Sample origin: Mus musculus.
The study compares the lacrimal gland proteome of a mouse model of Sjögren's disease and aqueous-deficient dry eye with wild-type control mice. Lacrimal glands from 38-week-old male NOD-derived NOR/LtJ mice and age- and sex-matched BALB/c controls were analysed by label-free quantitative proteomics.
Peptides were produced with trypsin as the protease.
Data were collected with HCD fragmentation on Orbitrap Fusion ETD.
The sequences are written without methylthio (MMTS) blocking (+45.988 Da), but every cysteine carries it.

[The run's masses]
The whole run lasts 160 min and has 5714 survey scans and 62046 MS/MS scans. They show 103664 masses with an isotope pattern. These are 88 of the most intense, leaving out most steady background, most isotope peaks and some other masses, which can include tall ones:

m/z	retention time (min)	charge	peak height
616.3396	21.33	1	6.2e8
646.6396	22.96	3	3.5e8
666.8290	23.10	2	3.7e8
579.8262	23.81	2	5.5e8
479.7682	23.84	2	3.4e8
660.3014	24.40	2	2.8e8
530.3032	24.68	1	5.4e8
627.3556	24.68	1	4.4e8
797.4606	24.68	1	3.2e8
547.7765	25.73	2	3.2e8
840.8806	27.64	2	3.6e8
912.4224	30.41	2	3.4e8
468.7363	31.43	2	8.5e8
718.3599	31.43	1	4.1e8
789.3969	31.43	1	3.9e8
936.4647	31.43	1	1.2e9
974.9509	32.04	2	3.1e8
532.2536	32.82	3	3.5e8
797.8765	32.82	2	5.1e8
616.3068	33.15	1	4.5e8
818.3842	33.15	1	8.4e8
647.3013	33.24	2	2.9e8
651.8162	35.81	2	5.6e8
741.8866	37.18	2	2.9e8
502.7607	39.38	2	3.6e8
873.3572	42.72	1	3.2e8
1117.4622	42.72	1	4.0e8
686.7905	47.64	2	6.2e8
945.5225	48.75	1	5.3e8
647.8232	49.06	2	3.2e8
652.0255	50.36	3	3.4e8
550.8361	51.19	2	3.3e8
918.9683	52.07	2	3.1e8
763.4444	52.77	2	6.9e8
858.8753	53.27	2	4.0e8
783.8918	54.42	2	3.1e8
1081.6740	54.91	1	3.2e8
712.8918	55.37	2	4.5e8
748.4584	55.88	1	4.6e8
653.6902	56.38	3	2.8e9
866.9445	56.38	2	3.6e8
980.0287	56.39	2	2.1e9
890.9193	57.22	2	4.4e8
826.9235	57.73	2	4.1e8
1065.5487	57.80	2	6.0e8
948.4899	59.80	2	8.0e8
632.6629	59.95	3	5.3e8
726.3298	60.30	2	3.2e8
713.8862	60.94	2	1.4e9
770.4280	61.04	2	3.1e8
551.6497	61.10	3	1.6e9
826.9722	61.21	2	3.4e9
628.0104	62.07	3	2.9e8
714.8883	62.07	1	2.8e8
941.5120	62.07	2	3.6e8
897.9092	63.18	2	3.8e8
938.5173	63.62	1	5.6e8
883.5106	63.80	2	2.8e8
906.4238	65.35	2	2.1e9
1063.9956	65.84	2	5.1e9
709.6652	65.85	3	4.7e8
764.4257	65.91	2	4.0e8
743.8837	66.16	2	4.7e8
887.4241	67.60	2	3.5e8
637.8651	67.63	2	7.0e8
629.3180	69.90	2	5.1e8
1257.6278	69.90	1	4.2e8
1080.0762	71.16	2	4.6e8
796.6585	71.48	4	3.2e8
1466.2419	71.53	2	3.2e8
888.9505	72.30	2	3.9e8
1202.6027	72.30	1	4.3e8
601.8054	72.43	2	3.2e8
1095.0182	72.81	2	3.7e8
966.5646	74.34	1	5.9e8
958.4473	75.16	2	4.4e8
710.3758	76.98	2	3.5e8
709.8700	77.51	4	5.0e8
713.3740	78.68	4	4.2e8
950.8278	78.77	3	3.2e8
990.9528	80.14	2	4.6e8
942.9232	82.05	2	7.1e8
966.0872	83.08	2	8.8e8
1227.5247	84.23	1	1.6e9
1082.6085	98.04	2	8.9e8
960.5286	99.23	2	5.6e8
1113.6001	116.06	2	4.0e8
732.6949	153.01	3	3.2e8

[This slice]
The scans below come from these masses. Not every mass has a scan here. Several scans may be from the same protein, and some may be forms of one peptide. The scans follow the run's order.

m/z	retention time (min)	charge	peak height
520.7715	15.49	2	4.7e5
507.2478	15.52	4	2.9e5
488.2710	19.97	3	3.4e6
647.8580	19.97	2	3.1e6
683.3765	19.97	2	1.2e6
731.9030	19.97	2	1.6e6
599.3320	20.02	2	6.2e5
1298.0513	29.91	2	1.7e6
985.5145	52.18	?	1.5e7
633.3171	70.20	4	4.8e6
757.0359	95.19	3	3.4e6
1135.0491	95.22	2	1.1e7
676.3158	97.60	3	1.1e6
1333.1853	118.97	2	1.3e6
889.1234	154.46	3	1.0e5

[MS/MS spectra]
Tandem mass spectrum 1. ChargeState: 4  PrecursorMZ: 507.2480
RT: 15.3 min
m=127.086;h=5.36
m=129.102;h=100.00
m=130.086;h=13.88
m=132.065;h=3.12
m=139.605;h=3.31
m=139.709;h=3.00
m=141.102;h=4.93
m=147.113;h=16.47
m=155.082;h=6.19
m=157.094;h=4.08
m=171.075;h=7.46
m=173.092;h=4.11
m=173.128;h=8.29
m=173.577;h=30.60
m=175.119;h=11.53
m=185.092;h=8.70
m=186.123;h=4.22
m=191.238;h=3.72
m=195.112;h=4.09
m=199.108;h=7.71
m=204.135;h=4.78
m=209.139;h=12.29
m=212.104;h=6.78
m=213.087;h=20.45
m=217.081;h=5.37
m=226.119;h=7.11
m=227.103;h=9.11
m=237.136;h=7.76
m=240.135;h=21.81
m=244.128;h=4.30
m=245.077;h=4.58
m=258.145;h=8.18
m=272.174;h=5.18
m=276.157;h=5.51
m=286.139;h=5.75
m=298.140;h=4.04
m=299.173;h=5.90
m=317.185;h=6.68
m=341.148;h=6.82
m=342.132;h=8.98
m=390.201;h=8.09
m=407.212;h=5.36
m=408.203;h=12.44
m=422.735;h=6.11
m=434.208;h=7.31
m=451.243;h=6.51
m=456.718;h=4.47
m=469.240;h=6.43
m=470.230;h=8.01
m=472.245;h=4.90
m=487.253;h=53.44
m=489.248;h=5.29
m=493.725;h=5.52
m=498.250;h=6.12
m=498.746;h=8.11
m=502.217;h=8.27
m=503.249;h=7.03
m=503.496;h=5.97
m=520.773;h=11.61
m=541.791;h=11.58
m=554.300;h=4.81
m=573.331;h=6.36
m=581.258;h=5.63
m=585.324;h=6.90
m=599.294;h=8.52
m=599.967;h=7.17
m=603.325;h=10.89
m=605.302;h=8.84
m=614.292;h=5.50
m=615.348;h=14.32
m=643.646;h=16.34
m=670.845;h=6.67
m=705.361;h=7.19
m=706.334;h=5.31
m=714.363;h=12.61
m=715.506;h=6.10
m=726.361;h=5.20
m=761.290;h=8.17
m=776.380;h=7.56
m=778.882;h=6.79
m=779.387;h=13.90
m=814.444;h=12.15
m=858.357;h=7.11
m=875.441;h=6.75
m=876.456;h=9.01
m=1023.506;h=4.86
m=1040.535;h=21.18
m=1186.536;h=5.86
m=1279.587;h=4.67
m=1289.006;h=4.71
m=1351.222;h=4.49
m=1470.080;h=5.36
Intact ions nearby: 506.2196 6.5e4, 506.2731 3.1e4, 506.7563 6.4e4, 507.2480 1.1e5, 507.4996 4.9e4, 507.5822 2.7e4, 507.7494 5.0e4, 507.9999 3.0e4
Suggested sequence: PDEKESGDKPEAQKPNEK
Match probability: 99%
Protein: Hypoxia up-regulated protein 1 (Hyou1, Q9JKR6)
Fragment matches:
147.113	y1
276.157	y2
390.201	y3
487.253	y4
244.128	y4++
615.348	y5
814.444	y7
472.245	y8++
1040.535	y9
520.773	y9++
670.845	y12++
714.363	y13++
778.882	y14++
605.302	y16+++
643.646	y17+++
213.087	b2
342.132	b3
470.230	b4
858.357	b8
493.725	b9++
129.102	y1-H2O
130.086	y1-NH3
258.145	y2-H2O
469.240	y4-H2O
299.173	y5-H2O++
1023.506	y9-NH3
705.361	y13-H2O++
227.103	b4-NH3++
581.258	b5-H2O
185.092	a2
298.140	internal PEA
341.148	internal PNE
502.217	internal DEKE

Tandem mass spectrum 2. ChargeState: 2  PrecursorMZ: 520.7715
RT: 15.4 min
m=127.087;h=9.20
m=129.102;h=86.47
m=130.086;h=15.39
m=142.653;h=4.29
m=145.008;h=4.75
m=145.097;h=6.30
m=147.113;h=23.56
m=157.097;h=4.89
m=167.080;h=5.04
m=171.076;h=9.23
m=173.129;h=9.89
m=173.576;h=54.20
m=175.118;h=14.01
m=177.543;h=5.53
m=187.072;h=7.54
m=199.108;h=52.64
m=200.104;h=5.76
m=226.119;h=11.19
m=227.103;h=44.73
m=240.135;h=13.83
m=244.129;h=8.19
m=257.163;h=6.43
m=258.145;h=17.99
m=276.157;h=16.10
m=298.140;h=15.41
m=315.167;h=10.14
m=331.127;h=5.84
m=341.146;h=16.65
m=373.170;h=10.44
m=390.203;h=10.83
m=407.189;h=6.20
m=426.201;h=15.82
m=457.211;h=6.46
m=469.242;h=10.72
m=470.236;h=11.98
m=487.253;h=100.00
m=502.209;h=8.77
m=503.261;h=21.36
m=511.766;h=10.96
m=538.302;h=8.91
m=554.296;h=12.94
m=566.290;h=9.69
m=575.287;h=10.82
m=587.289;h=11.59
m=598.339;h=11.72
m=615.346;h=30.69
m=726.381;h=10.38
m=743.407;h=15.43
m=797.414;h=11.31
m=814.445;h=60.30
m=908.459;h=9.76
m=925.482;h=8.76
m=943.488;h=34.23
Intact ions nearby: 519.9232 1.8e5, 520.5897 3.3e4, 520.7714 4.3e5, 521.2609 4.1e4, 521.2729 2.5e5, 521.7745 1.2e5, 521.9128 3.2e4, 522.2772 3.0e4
Relative to scan 1, this peptide measures about 985.43 Da lighter. Shared peaks include that scan's y1, y2, y3, y4, y4++, y5 and y7.
Suggested sequence: PEAQKPNEK
Match probability: 99%
Protein: Hypoxia up-regulated protein 1 (Hyou1, Q9JKR6)
Fragment matches:
147.113	y1
276.157	y2
390.203	y3
487.253	y4
244.129	y4++
615.346	y5
743.407	y6
814.445	y7
943.488	y8
227.103	b2
298.140	b3
426.201	b4
554.296	b5
129.102	y1-H2O
130.086	y1-NH3
258.145	y2-H2O
373.170	y3-NH3
469.242	y4-H2O
726.381	y6-NH3
797.414	y7-NH3
925.482	y8-H2O
199.108	a2
511.766	prec-H2O++
200.104	internal AQ
257.163	internal QK
341.146	internal PNE

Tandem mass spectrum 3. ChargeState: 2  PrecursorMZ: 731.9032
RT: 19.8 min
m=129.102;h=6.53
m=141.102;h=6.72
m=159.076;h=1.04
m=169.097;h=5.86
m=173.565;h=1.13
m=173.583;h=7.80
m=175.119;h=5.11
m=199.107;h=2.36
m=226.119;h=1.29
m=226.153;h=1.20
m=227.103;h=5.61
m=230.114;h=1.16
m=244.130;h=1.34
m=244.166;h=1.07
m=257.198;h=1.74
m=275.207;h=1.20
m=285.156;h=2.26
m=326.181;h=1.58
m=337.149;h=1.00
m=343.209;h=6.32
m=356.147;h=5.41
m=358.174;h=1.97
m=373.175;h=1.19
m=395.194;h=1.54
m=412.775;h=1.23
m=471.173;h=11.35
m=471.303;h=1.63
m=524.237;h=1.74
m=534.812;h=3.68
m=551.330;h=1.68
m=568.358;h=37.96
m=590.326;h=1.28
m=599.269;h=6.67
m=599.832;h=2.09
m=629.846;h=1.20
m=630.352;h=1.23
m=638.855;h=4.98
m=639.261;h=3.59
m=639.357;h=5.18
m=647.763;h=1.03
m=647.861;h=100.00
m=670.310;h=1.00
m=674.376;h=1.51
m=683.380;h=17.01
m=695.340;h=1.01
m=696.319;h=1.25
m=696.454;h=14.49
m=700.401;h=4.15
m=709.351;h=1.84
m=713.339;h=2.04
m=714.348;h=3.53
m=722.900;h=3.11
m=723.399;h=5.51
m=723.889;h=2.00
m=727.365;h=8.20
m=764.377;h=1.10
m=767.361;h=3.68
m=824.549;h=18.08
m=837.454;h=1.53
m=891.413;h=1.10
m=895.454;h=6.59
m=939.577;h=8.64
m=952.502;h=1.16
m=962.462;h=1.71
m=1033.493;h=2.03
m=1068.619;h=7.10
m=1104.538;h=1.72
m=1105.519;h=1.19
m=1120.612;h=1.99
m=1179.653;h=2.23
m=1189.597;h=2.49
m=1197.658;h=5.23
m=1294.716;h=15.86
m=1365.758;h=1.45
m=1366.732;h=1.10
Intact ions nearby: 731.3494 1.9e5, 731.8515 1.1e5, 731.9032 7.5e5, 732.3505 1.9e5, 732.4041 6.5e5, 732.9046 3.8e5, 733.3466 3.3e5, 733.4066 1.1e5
Suggested sequence: PAPEEDKKPKPAR
Match probability: 99%
Protein: Hypoxia up-regulated protein 1 (Hyou1, Q9JKR6)
Fragment matches:
175.119	y1
343.209	y3
471.303	y4
568.358	y5
696.454	y6
824.549	y7
412.775	y7++
939.577	y8
1068.619	y9
534.812	y9++
1197.658	y10
1294.716	y11
647.861	y11++
1365.758	y12
683.380	y12++
169.097	b2
395.194	b4
524.237	b5
639.261	b6
767.361	b7
895.454	b8
1120.612	b10
326.181	y3-NH3
551.330	y5-NH3
1179.653	y10-H2O
590.326	y10-H2O++
638.855	y11-H2O++
674.376	y12-H2O++
141.102	a2
722.900	prec-H2O++
723.399	prec-NH3++
199.107	internal PE-CO
227.103	internal PE
244.130	internal DK
257.198	internal KK
356.147	internal PEE
373.175	internal EDK
471.173	internal PEED
599.269	internal PEEDK
727.365	internal PEEDKK
639.357	y11-H2O++ iso1

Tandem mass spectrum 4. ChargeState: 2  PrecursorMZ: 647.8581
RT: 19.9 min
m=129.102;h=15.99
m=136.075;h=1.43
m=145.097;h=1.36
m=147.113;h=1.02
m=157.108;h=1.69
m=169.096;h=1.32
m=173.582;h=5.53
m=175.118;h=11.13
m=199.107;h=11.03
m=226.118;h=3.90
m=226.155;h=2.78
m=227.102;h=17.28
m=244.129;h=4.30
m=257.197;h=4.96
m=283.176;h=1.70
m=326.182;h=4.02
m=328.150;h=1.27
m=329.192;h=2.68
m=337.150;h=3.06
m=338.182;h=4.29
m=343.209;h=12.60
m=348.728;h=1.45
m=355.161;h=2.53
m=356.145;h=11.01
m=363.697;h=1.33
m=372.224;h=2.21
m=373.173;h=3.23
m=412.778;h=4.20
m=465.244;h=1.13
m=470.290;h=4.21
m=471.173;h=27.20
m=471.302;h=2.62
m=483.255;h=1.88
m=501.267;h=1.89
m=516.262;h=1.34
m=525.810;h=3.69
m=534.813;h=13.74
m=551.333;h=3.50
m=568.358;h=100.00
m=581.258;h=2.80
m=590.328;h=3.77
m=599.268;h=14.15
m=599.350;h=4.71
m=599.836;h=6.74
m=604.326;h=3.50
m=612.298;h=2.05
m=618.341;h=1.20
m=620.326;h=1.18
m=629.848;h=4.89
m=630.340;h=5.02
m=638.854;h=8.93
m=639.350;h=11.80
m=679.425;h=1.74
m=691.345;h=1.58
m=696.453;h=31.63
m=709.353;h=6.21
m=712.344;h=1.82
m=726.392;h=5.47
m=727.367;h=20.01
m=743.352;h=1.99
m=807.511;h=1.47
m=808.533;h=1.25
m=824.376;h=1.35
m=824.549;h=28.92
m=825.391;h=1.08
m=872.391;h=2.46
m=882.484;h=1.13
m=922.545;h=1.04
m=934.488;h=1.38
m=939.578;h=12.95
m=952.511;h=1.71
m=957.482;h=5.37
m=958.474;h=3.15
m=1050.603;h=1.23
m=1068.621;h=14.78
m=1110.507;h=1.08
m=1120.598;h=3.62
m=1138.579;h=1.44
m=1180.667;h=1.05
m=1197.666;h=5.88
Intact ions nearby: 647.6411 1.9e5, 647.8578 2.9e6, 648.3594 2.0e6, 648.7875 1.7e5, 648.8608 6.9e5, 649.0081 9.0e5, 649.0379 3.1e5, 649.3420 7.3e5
Relative to scan 3, this peptide measures about 168.09 Da lighter. The two peak together, so the shorter may have broken off the longer in the ion source. Recurring here: scan 3's y5, y6, y7, y7++, y8, y9, y9++ and y10. Shifted by that mass: scan 3's b4 to 227.102 (b2 here), b5 to 356.145 (b3 here), b6 to 471.173 (b4 here), b7 to 599.268 (b5 here), b8 to 727.367 (b6 here).
Suggested sequence: PEEDKKPKPAR
Match probability: 99%
Protein: Hypoxia up-regulated protein 1 (Hyou1, Q9JKR6)
Fragment matches:
175.118	y1
343.209	y3
471.302	y4
568.358	y5
696.453	y6
348.728	y6++
824.549	y7
412.778	y7++
939.578	y8
470.290	y8++
1068.621	y9
534.813	y9++
1197.666	y10
227.102	b2
356.145	b3
471.173	b4
599.268	b5
727.367	b6
952.511	b8
1120.598	b10
157.108	y1-H2O
326.182	y3-NH3
551.333	y5-NH3
679.425	y6-NH3
807.511	y7-NH3
922.545	y8-NH3
1050.603	y9-H2O
525.810	y9-H2O++
590.328	y10-H2O++
581.258	b5-H2O
709.353	b6-H2O
934.488	b8-H2O
199.107	a2
328.150	a3
638.854	prec-H2O++
639.350	prec-NH3++
169.096	internal PA
226.155	internal KP
244.129	internal DK
257.197	internal KK
355.161	internal EDK-H2O
372.224	internal DKK
373.173	internal EDK
501.267	internal EDKK

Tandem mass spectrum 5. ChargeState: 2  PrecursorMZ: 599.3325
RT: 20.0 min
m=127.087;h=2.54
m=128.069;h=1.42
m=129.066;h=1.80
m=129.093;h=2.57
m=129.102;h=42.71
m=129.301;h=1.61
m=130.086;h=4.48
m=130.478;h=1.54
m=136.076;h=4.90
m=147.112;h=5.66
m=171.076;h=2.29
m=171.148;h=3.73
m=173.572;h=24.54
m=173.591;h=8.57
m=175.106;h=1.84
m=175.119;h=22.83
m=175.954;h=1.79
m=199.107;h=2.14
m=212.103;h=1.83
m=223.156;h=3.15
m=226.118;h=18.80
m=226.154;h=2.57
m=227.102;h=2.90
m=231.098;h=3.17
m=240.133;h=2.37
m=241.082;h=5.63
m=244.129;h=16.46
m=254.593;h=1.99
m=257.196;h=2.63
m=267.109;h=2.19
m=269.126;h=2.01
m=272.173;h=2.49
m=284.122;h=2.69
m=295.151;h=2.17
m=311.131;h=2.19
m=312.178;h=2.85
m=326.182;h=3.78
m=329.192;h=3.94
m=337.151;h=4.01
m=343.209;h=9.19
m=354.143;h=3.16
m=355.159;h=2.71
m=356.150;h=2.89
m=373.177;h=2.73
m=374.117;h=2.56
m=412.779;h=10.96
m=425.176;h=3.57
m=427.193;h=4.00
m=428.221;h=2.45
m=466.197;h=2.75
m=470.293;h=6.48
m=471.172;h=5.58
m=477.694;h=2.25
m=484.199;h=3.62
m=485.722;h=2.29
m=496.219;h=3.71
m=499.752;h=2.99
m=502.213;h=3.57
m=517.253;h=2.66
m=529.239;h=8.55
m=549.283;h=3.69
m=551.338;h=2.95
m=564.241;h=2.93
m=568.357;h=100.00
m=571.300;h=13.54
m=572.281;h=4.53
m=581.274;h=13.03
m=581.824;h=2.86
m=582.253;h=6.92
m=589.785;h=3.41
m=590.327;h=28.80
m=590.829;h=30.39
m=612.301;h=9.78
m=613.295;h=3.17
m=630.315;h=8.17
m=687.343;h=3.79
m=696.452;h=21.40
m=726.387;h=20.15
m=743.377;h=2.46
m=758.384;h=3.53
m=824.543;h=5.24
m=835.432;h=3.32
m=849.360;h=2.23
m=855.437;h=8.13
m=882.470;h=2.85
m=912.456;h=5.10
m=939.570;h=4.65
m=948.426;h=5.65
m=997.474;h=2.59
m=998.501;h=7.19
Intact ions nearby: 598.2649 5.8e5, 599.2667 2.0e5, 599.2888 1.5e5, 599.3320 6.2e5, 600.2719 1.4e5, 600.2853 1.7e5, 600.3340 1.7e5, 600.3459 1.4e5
Against scan 4, this peptide measures about 97.05 Da lighter. Recurring here: that scan's y1, y3, y5, y6, y7, y7++, y8 and y8++. Shifted by that mass: scan 4's b4 to 374.117 (b3 here), b5 to 502.213 (b4 here), b6 to 630.315 (b5 here).
Suggested sequence: EEDKKPKPAR
Match probability: 99%
Protein: Hypoxia up-regulated protein 1 (Hyou1, Q9JKR6)
Fragment matches:
175.119	y1
343.209	y3
568.357	y5
696.452	y6
824.543	y7
412.779	y7++
939.570	y8
470.293	y8++
374.117	b3
502.213	b4
630.315	b5
326.182	y3-NH3
551.338	y5-NH3
241.082	b2-H2O
484.199	b4-H2O
612.301	b5-H2O
613.295	b5-NH3
231.098	a2
590.327	prec-H2O++
590.829	prec-NH3++
226.154	internal KP
244.129	internal DK
257.196	internal KK

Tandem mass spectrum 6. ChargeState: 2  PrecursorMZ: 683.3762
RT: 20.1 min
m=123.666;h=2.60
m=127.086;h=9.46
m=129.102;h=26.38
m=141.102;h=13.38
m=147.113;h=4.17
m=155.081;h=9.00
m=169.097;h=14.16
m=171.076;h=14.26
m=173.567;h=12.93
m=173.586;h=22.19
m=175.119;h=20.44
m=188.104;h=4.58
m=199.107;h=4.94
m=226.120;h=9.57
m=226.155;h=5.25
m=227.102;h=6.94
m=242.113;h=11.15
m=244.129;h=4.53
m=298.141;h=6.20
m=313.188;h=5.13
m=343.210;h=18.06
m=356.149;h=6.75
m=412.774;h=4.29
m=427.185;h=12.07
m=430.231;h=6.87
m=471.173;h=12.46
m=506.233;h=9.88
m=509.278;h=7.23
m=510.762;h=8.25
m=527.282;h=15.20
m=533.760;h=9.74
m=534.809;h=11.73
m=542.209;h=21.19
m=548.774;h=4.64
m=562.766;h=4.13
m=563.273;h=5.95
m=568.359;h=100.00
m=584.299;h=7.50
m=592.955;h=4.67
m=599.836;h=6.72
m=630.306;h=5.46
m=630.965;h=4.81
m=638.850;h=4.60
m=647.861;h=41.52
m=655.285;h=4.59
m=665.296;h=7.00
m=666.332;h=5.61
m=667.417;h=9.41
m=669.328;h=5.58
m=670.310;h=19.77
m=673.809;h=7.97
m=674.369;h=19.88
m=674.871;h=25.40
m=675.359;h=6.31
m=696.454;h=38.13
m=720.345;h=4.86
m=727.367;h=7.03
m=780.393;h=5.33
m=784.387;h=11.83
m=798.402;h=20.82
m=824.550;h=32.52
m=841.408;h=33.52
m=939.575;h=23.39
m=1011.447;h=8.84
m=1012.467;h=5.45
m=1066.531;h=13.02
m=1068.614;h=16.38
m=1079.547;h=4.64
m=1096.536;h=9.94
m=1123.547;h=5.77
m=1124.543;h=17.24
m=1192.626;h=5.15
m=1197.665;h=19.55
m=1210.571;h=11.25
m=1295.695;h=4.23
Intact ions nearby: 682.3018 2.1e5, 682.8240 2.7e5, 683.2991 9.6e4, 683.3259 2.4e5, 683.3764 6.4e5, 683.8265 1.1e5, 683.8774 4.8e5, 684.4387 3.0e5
Compared with scan 4, the neutral mass is about 71.04 Da heavier. The two peak together, so the shorter may have broken off the longer in the ion source. Shared peaks include that scan's y5, y6, y7, y7++, y8, y9, y9++ and y10. Shifted by that mass: scan 4's b2 to 298.141 (b3 here), b3 to 427.185 (b4 here), b4 to 542.209 (b5 here), b5 to 670.310 (b6 here), b6 to 798.402 (b7 here).
Suggested sequence: APEEDKKPKPAR
Match probability: 99%
Protein: Hypoxia up-regulated protein 1 (Hyou1, Q9JKR6)
Fragment matches:
175.119	y1
343.210	y3
568.359	y5
696.454	y6
824.550	y7
412.774	y7++
939.575	y8
1068.614	y9
534.809	y9++
1197.665	y10
647.861	y11++
169.097	b2
298.141	b3
427.185	b4
542.209	b5
670.310	b6
798.402	b7
638.850	y11-H2O++
780.393	b7-H2O
141.102	a2
674.369	prec-H2O++
674.871	prec-NH3++
199.107	internal PE-CO
226.155	internal KP
227.102	internal PE
244.129	internal DK
356.149	internal PEE
471.173	internal PEED
727.367	internal PEEDKK

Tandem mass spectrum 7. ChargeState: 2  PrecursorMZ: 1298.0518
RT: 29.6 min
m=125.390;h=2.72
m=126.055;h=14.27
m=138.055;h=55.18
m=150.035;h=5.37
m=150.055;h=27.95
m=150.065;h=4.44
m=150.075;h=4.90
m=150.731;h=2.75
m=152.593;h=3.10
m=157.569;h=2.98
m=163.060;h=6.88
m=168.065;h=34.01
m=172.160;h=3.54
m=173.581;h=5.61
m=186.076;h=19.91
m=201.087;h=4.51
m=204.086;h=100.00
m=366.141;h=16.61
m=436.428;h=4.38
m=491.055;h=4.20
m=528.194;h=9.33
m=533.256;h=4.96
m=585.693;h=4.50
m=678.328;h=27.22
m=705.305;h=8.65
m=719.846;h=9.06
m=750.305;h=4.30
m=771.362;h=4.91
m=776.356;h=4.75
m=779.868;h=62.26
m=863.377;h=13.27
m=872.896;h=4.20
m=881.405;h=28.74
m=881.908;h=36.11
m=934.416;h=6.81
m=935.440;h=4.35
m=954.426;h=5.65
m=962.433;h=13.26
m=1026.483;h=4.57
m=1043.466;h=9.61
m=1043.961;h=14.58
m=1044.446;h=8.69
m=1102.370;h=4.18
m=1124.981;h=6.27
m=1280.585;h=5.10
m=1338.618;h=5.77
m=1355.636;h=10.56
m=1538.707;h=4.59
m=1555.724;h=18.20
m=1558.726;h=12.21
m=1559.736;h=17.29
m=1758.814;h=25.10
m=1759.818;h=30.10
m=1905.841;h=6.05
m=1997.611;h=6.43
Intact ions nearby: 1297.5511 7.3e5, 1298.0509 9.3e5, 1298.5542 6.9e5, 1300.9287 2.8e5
Suggested sequence: AEPPLNASAGDQEEK, glycosylated (about 1038 Da of glycan, composition uncertain), taking the precursor as the M+1 isotope peak
Match probability: 90%
Protein: Hypoxia up-regulated protein 1 (Hyou1, Q9JKR6)
Fragment matches:
533.256	y4
705.305	y6
776.356	y7
863.377	y8
934.416	y9
1355.636	y13
678.328	y13++
201.087	b2
1280.585	b13
1338.618	y13-NH3
138.055	oxonium HexNAc fragment
168.065	oxonium HexNAc-2H2O
186.076	oxonium HexNAc-H2O
204.086	oxonium HexNAc
366.141	oxonium HexHexNAc
528.194	oxonium Hex2HexNAc
1555.724	Y0
1758.814	Y1
1759.818	Y1 iso1

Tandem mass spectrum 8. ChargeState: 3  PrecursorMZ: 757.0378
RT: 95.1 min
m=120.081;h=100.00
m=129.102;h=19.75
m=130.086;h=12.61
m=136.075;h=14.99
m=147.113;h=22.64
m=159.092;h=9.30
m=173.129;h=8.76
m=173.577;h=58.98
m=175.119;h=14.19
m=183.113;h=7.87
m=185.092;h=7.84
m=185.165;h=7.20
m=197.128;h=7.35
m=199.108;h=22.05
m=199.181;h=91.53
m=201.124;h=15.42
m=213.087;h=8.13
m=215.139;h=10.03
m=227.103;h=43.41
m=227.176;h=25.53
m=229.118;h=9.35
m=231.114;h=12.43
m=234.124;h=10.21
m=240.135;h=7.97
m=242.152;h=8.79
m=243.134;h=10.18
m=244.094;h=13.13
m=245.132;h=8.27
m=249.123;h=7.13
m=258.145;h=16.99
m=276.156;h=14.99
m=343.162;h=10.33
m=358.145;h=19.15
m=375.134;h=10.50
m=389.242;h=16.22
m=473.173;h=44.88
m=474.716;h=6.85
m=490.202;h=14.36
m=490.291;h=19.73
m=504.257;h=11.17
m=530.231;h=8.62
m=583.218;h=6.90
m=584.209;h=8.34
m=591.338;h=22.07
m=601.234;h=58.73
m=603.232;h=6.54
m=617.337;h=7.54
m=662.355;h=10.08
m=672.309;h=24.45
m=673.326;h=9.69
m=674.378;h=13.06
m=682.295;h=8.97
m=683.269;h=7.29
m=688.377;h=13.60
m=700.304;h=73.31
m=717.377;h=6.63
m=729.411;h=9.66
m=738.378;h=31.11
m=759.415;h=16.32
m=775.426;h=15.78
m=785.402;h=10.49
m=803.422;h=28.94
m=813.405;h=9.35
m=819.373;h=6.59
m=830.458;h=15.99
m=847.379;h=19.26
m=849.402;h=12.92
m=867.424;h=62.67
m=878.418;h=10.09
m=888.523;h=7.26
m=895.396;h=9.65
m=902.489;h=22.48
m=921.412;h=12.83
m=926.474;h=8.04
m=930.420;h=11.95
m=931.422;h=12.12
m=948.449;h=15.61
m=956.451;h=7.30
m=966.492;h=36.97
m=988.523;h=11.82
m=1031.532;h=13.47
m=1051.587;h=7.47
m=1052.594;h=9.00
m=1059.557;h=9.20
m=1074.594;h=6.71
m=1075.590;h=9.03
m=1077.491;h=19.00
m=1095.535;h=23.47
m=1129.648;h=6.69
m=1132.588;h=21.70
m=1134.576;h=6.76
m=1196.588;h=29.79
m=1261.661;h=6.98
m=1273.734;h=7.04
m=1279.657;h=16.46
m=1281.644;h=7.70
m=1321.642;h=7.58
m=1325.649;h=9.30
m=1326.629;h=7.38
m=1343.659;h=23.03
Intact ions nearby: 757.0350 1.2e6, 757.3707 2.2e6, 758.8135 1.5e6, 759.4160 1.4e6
Suggested sequence: LIPEMDQVFTEVEM[Oxidation]TTLEK
Match probability: 99%
Protein: Hypoxia up-regulated protein 1 (Hyou1, Q9JKR6)
Fragment matches:
147.113	y1
276.156	y2
389.242	y3
490.291	y4
591.338	y5
738.378	y6
867.424	y7
966.492	y8
1095.535	y9
1196.588	y10
1343.659	y11
227.176	b2
926.474	b8
129.102	y1-H2O
130.086	y1-NH3
258.145	y2-H2O
674.378	y6-CH4SO
803.422	y7-CH4SO
849.402	y7-H2O
902.489	y8-CH4SO
1031.532	y9-CH4SO
1132.588	y10-CH4SO
1279.657	y11-CH4SO
1325.649	y11-H2O
1326.629	y11-NH3
199.181	a2
343.162	internal DQV
358.145	internal PEM
375.134	internal MDQ
473.173	internal PEMD
601.234	internal PEMDQ
700.304	internal PEMDQV
120.081	Imm-F

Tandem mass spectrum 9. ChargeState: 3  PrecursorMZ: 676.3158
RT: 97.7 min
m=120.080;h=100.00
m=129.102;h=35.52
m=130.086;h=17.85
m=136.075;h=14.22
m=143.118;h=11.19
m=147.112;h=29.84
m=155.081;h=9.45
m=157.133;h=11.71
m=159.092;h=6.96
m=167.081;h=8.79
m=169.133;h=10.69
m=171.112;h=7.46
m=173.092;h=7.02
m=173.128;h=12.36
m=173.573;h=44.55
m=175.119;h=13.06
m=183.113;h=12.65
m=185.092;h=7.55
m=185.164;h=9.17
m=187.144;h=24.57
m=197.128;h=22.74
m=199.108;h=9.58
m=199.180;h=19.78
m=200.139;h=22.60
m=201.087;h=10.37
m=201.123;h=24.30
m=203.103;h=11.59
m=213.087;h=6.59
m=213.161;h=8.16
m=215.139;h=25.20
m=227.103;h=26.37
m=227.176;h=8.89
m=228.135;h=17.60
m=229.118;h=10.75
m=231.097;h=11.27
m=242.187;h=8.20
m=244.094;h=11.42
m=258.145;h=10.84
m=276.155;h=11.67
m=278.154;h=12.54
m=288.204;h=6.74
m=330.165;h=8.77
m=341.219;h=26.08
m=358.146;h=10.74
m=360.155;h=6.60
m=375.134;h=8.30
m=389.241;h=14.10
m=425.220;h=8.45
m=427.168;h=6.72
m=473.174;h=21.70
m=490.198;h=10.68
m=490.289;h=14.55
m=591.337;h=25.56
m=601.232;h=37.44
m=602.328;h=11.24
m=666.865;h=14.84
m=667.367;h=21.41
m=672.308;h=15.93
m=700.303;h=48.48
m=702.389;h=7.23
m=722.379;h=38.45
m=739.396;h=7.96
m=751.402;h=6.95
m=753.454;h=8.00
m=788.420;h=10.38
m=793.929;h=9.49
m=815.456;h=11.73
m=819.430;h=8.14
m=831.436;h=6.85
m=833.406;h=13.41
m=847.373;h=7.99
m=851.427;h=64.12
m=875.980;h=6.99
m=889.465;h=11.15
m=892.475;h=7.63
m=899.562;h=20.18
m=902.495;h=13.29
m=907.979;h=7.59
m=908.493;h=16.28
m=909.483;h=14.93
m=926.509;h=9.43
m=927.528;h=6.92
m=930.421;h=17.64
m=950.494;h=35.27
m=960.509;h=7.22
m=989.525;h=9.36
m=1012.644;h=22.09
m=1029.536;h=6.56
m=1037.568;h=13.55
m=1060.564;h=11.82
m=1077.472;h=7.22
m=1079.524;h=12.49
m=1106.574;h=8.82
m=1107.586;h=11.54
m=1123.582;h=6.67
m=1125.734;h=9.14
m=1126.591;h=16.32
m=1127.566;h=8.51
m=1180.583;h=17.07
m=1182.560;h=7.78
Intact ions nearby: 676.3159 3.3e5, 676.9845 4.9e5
Relative to scan 8, the neutral mass is about 242.17 Da lighter. The peaks in common include that scan's y1, y2, y3, y4 and y5.
Suggested sequence: PEMDQVFTEVEMTTLEK
Match probability: 99%
Protein: Hypoxia up-regulated protein 1 (Hyou1, Q9JKR6)
Fragment matches:
147.112	y1
276.155	y2
389.241	y3
490.289	y4
591.337	y5
722.379	y6
851.427	y7
950.494	y8
1079.524	y9
1180.583	y10
227.103	b2
358.146	b3
473.174	b4
601.232	b5
700.303	b6
847.373	b7
1077.472	b9
129.102	y1-H2O
130.086	y1-NH3
258.145	y2-H2O
833.406	y7-H2O
930.421	b8-H2O
199.108	a2
672.308	a6
375.134	internal MDQ
120.080	Imm-F

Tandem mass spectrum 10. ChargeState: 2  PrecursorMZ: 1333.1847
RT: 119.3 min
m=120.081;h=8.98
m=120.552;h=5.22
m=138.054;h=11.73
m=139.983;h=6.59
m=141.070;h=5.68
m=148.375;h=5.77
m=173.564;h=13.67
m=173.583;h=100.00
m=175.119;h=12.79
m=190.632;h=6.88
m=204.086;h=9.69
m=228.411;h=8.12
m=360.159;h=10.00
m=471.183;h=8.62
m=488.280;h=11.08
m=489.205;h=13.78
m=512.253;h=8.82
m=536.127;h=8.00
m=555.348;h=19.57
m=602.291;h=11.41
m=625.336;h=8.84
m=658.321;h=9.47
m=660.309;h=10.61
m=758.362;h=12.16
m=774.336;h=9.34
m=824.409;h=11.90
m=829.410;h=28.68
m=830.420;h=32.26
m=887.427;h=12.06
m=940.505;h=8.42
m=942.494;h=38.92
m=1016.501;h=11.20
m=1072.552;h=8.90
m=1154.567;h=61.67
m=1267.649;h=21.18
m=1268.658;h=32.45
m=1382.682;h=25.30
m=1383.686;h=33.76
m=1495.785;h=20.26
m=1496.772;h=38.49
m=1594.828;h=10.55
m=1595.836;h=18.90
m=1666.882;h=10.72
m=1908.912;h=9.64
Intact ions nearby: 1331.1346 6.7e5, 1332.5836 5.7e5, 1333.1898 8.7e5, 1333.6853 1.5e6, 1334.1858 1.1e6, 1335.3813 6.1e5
Suggested sequence: MVEEIGVELAVLDLPDLPEDELAR
Match probability: 99%
Protein: Hypoxia up-regulated protein 1 (Hyou1, Q9JKR6)
Fragment matches:
175.119	y1
488.280	y4
829.410	y7
942.494	y8
1154.567	y10
1267.649	y11
1382.682	y12
1495.785	y13
1594.828	y14
360.159	b3
489.205	b4
602.291	b5
758.362	b7
887.427	b8
471.183	b4-H2O
1268.658	y11 iso1
1383.686	y12 iso1
1595.836	y14 iso1

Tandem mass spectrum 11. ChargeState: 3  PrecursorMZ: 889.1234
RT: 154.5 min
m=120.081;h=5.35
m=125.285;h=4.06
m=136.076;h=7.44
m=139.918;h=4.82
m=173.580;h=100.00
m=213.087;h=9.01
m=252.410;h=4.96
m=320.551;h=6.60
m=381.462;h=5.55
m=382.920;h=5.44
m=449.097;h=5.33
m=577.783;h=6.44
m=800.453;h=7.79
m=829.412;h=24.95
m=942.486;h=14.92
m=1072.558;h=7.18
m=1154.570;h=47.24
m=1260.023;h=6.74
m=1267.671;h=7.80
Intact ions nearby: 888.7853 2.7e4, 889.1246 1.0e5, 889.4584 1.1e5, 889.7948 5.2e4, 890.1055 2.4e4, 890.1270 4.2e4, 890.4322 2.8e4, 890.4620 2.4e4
Same neutral mass as scan 10, at another charge, but 35 min later. The peaks in common include scan 10's y7, y8, y10 and y11.
Suggested sequence: MVEEIGVELAVLDLPDLPEDELAR
Match probability: 60%
Competing matches: none of these - 40%
Protein: Hypoxia up-regulated protein 1 (Hyou1, Q9JKR6), if the peptide is right
Fragment matches:
829.412	y7
942.486	y8
1154.570	y10
577.783	y10++
1267.671	y11

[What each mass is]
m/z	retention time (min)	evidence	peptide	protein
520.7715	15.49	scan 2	PEAQKPNEK	Hyou1
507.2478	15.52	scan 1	PDEKESGDKPEAQKPNEK	Hyou1
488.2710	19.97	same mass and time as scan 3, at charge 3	PAPEEDKKPKPAR	Hyou1
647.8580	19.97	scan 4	PEEDKKPKPAR	Hyou1
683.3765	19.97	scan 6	APEEDKKPKPAR	Hyou1
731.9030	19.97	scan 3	PAPEEDKKPKPAR	Hyou1
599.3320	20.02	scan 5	EEDKKPKPAR	Hyou1
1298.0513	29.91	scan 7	AEPPLNASAGDQEEK plus an N-glycan near 1038 Da; its composition is open, taking the precursor as the M+1 isotope peak	Hyou1
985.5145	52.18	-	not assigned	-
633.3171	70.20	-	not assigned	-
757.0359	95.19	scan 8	LIPEMDQVFTEVEM[Oxidation]TTLEK	Hyou1
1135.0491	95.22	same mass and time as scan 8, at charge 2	LIPEMDQVFTEVEM[Oxidation]TTLEK	Hyou1
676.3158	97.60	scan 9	PEMDQVFTEVEMTTLEK	Hyou1
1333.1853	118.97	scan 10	MVEEIGVELAVLDLPDLPEDELAR	Hyou1
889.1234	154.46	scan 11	MVEEIGVELAVLDLPDLPEDELAR (uncertain)	Hyou1, if the peptide is right

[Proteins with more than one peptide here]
- Scans 1, 2, 3, 4, 5, 6, 7, 8, 9 and 10: 10 peptides of Hypoxia up-regulated protein 1 (Hyou1, Q9JKR6). These scans cover residues 652-669, 679-691, 695-718, 841-859 and 926-940 of its 999 residues. Scan 11 may belong here too.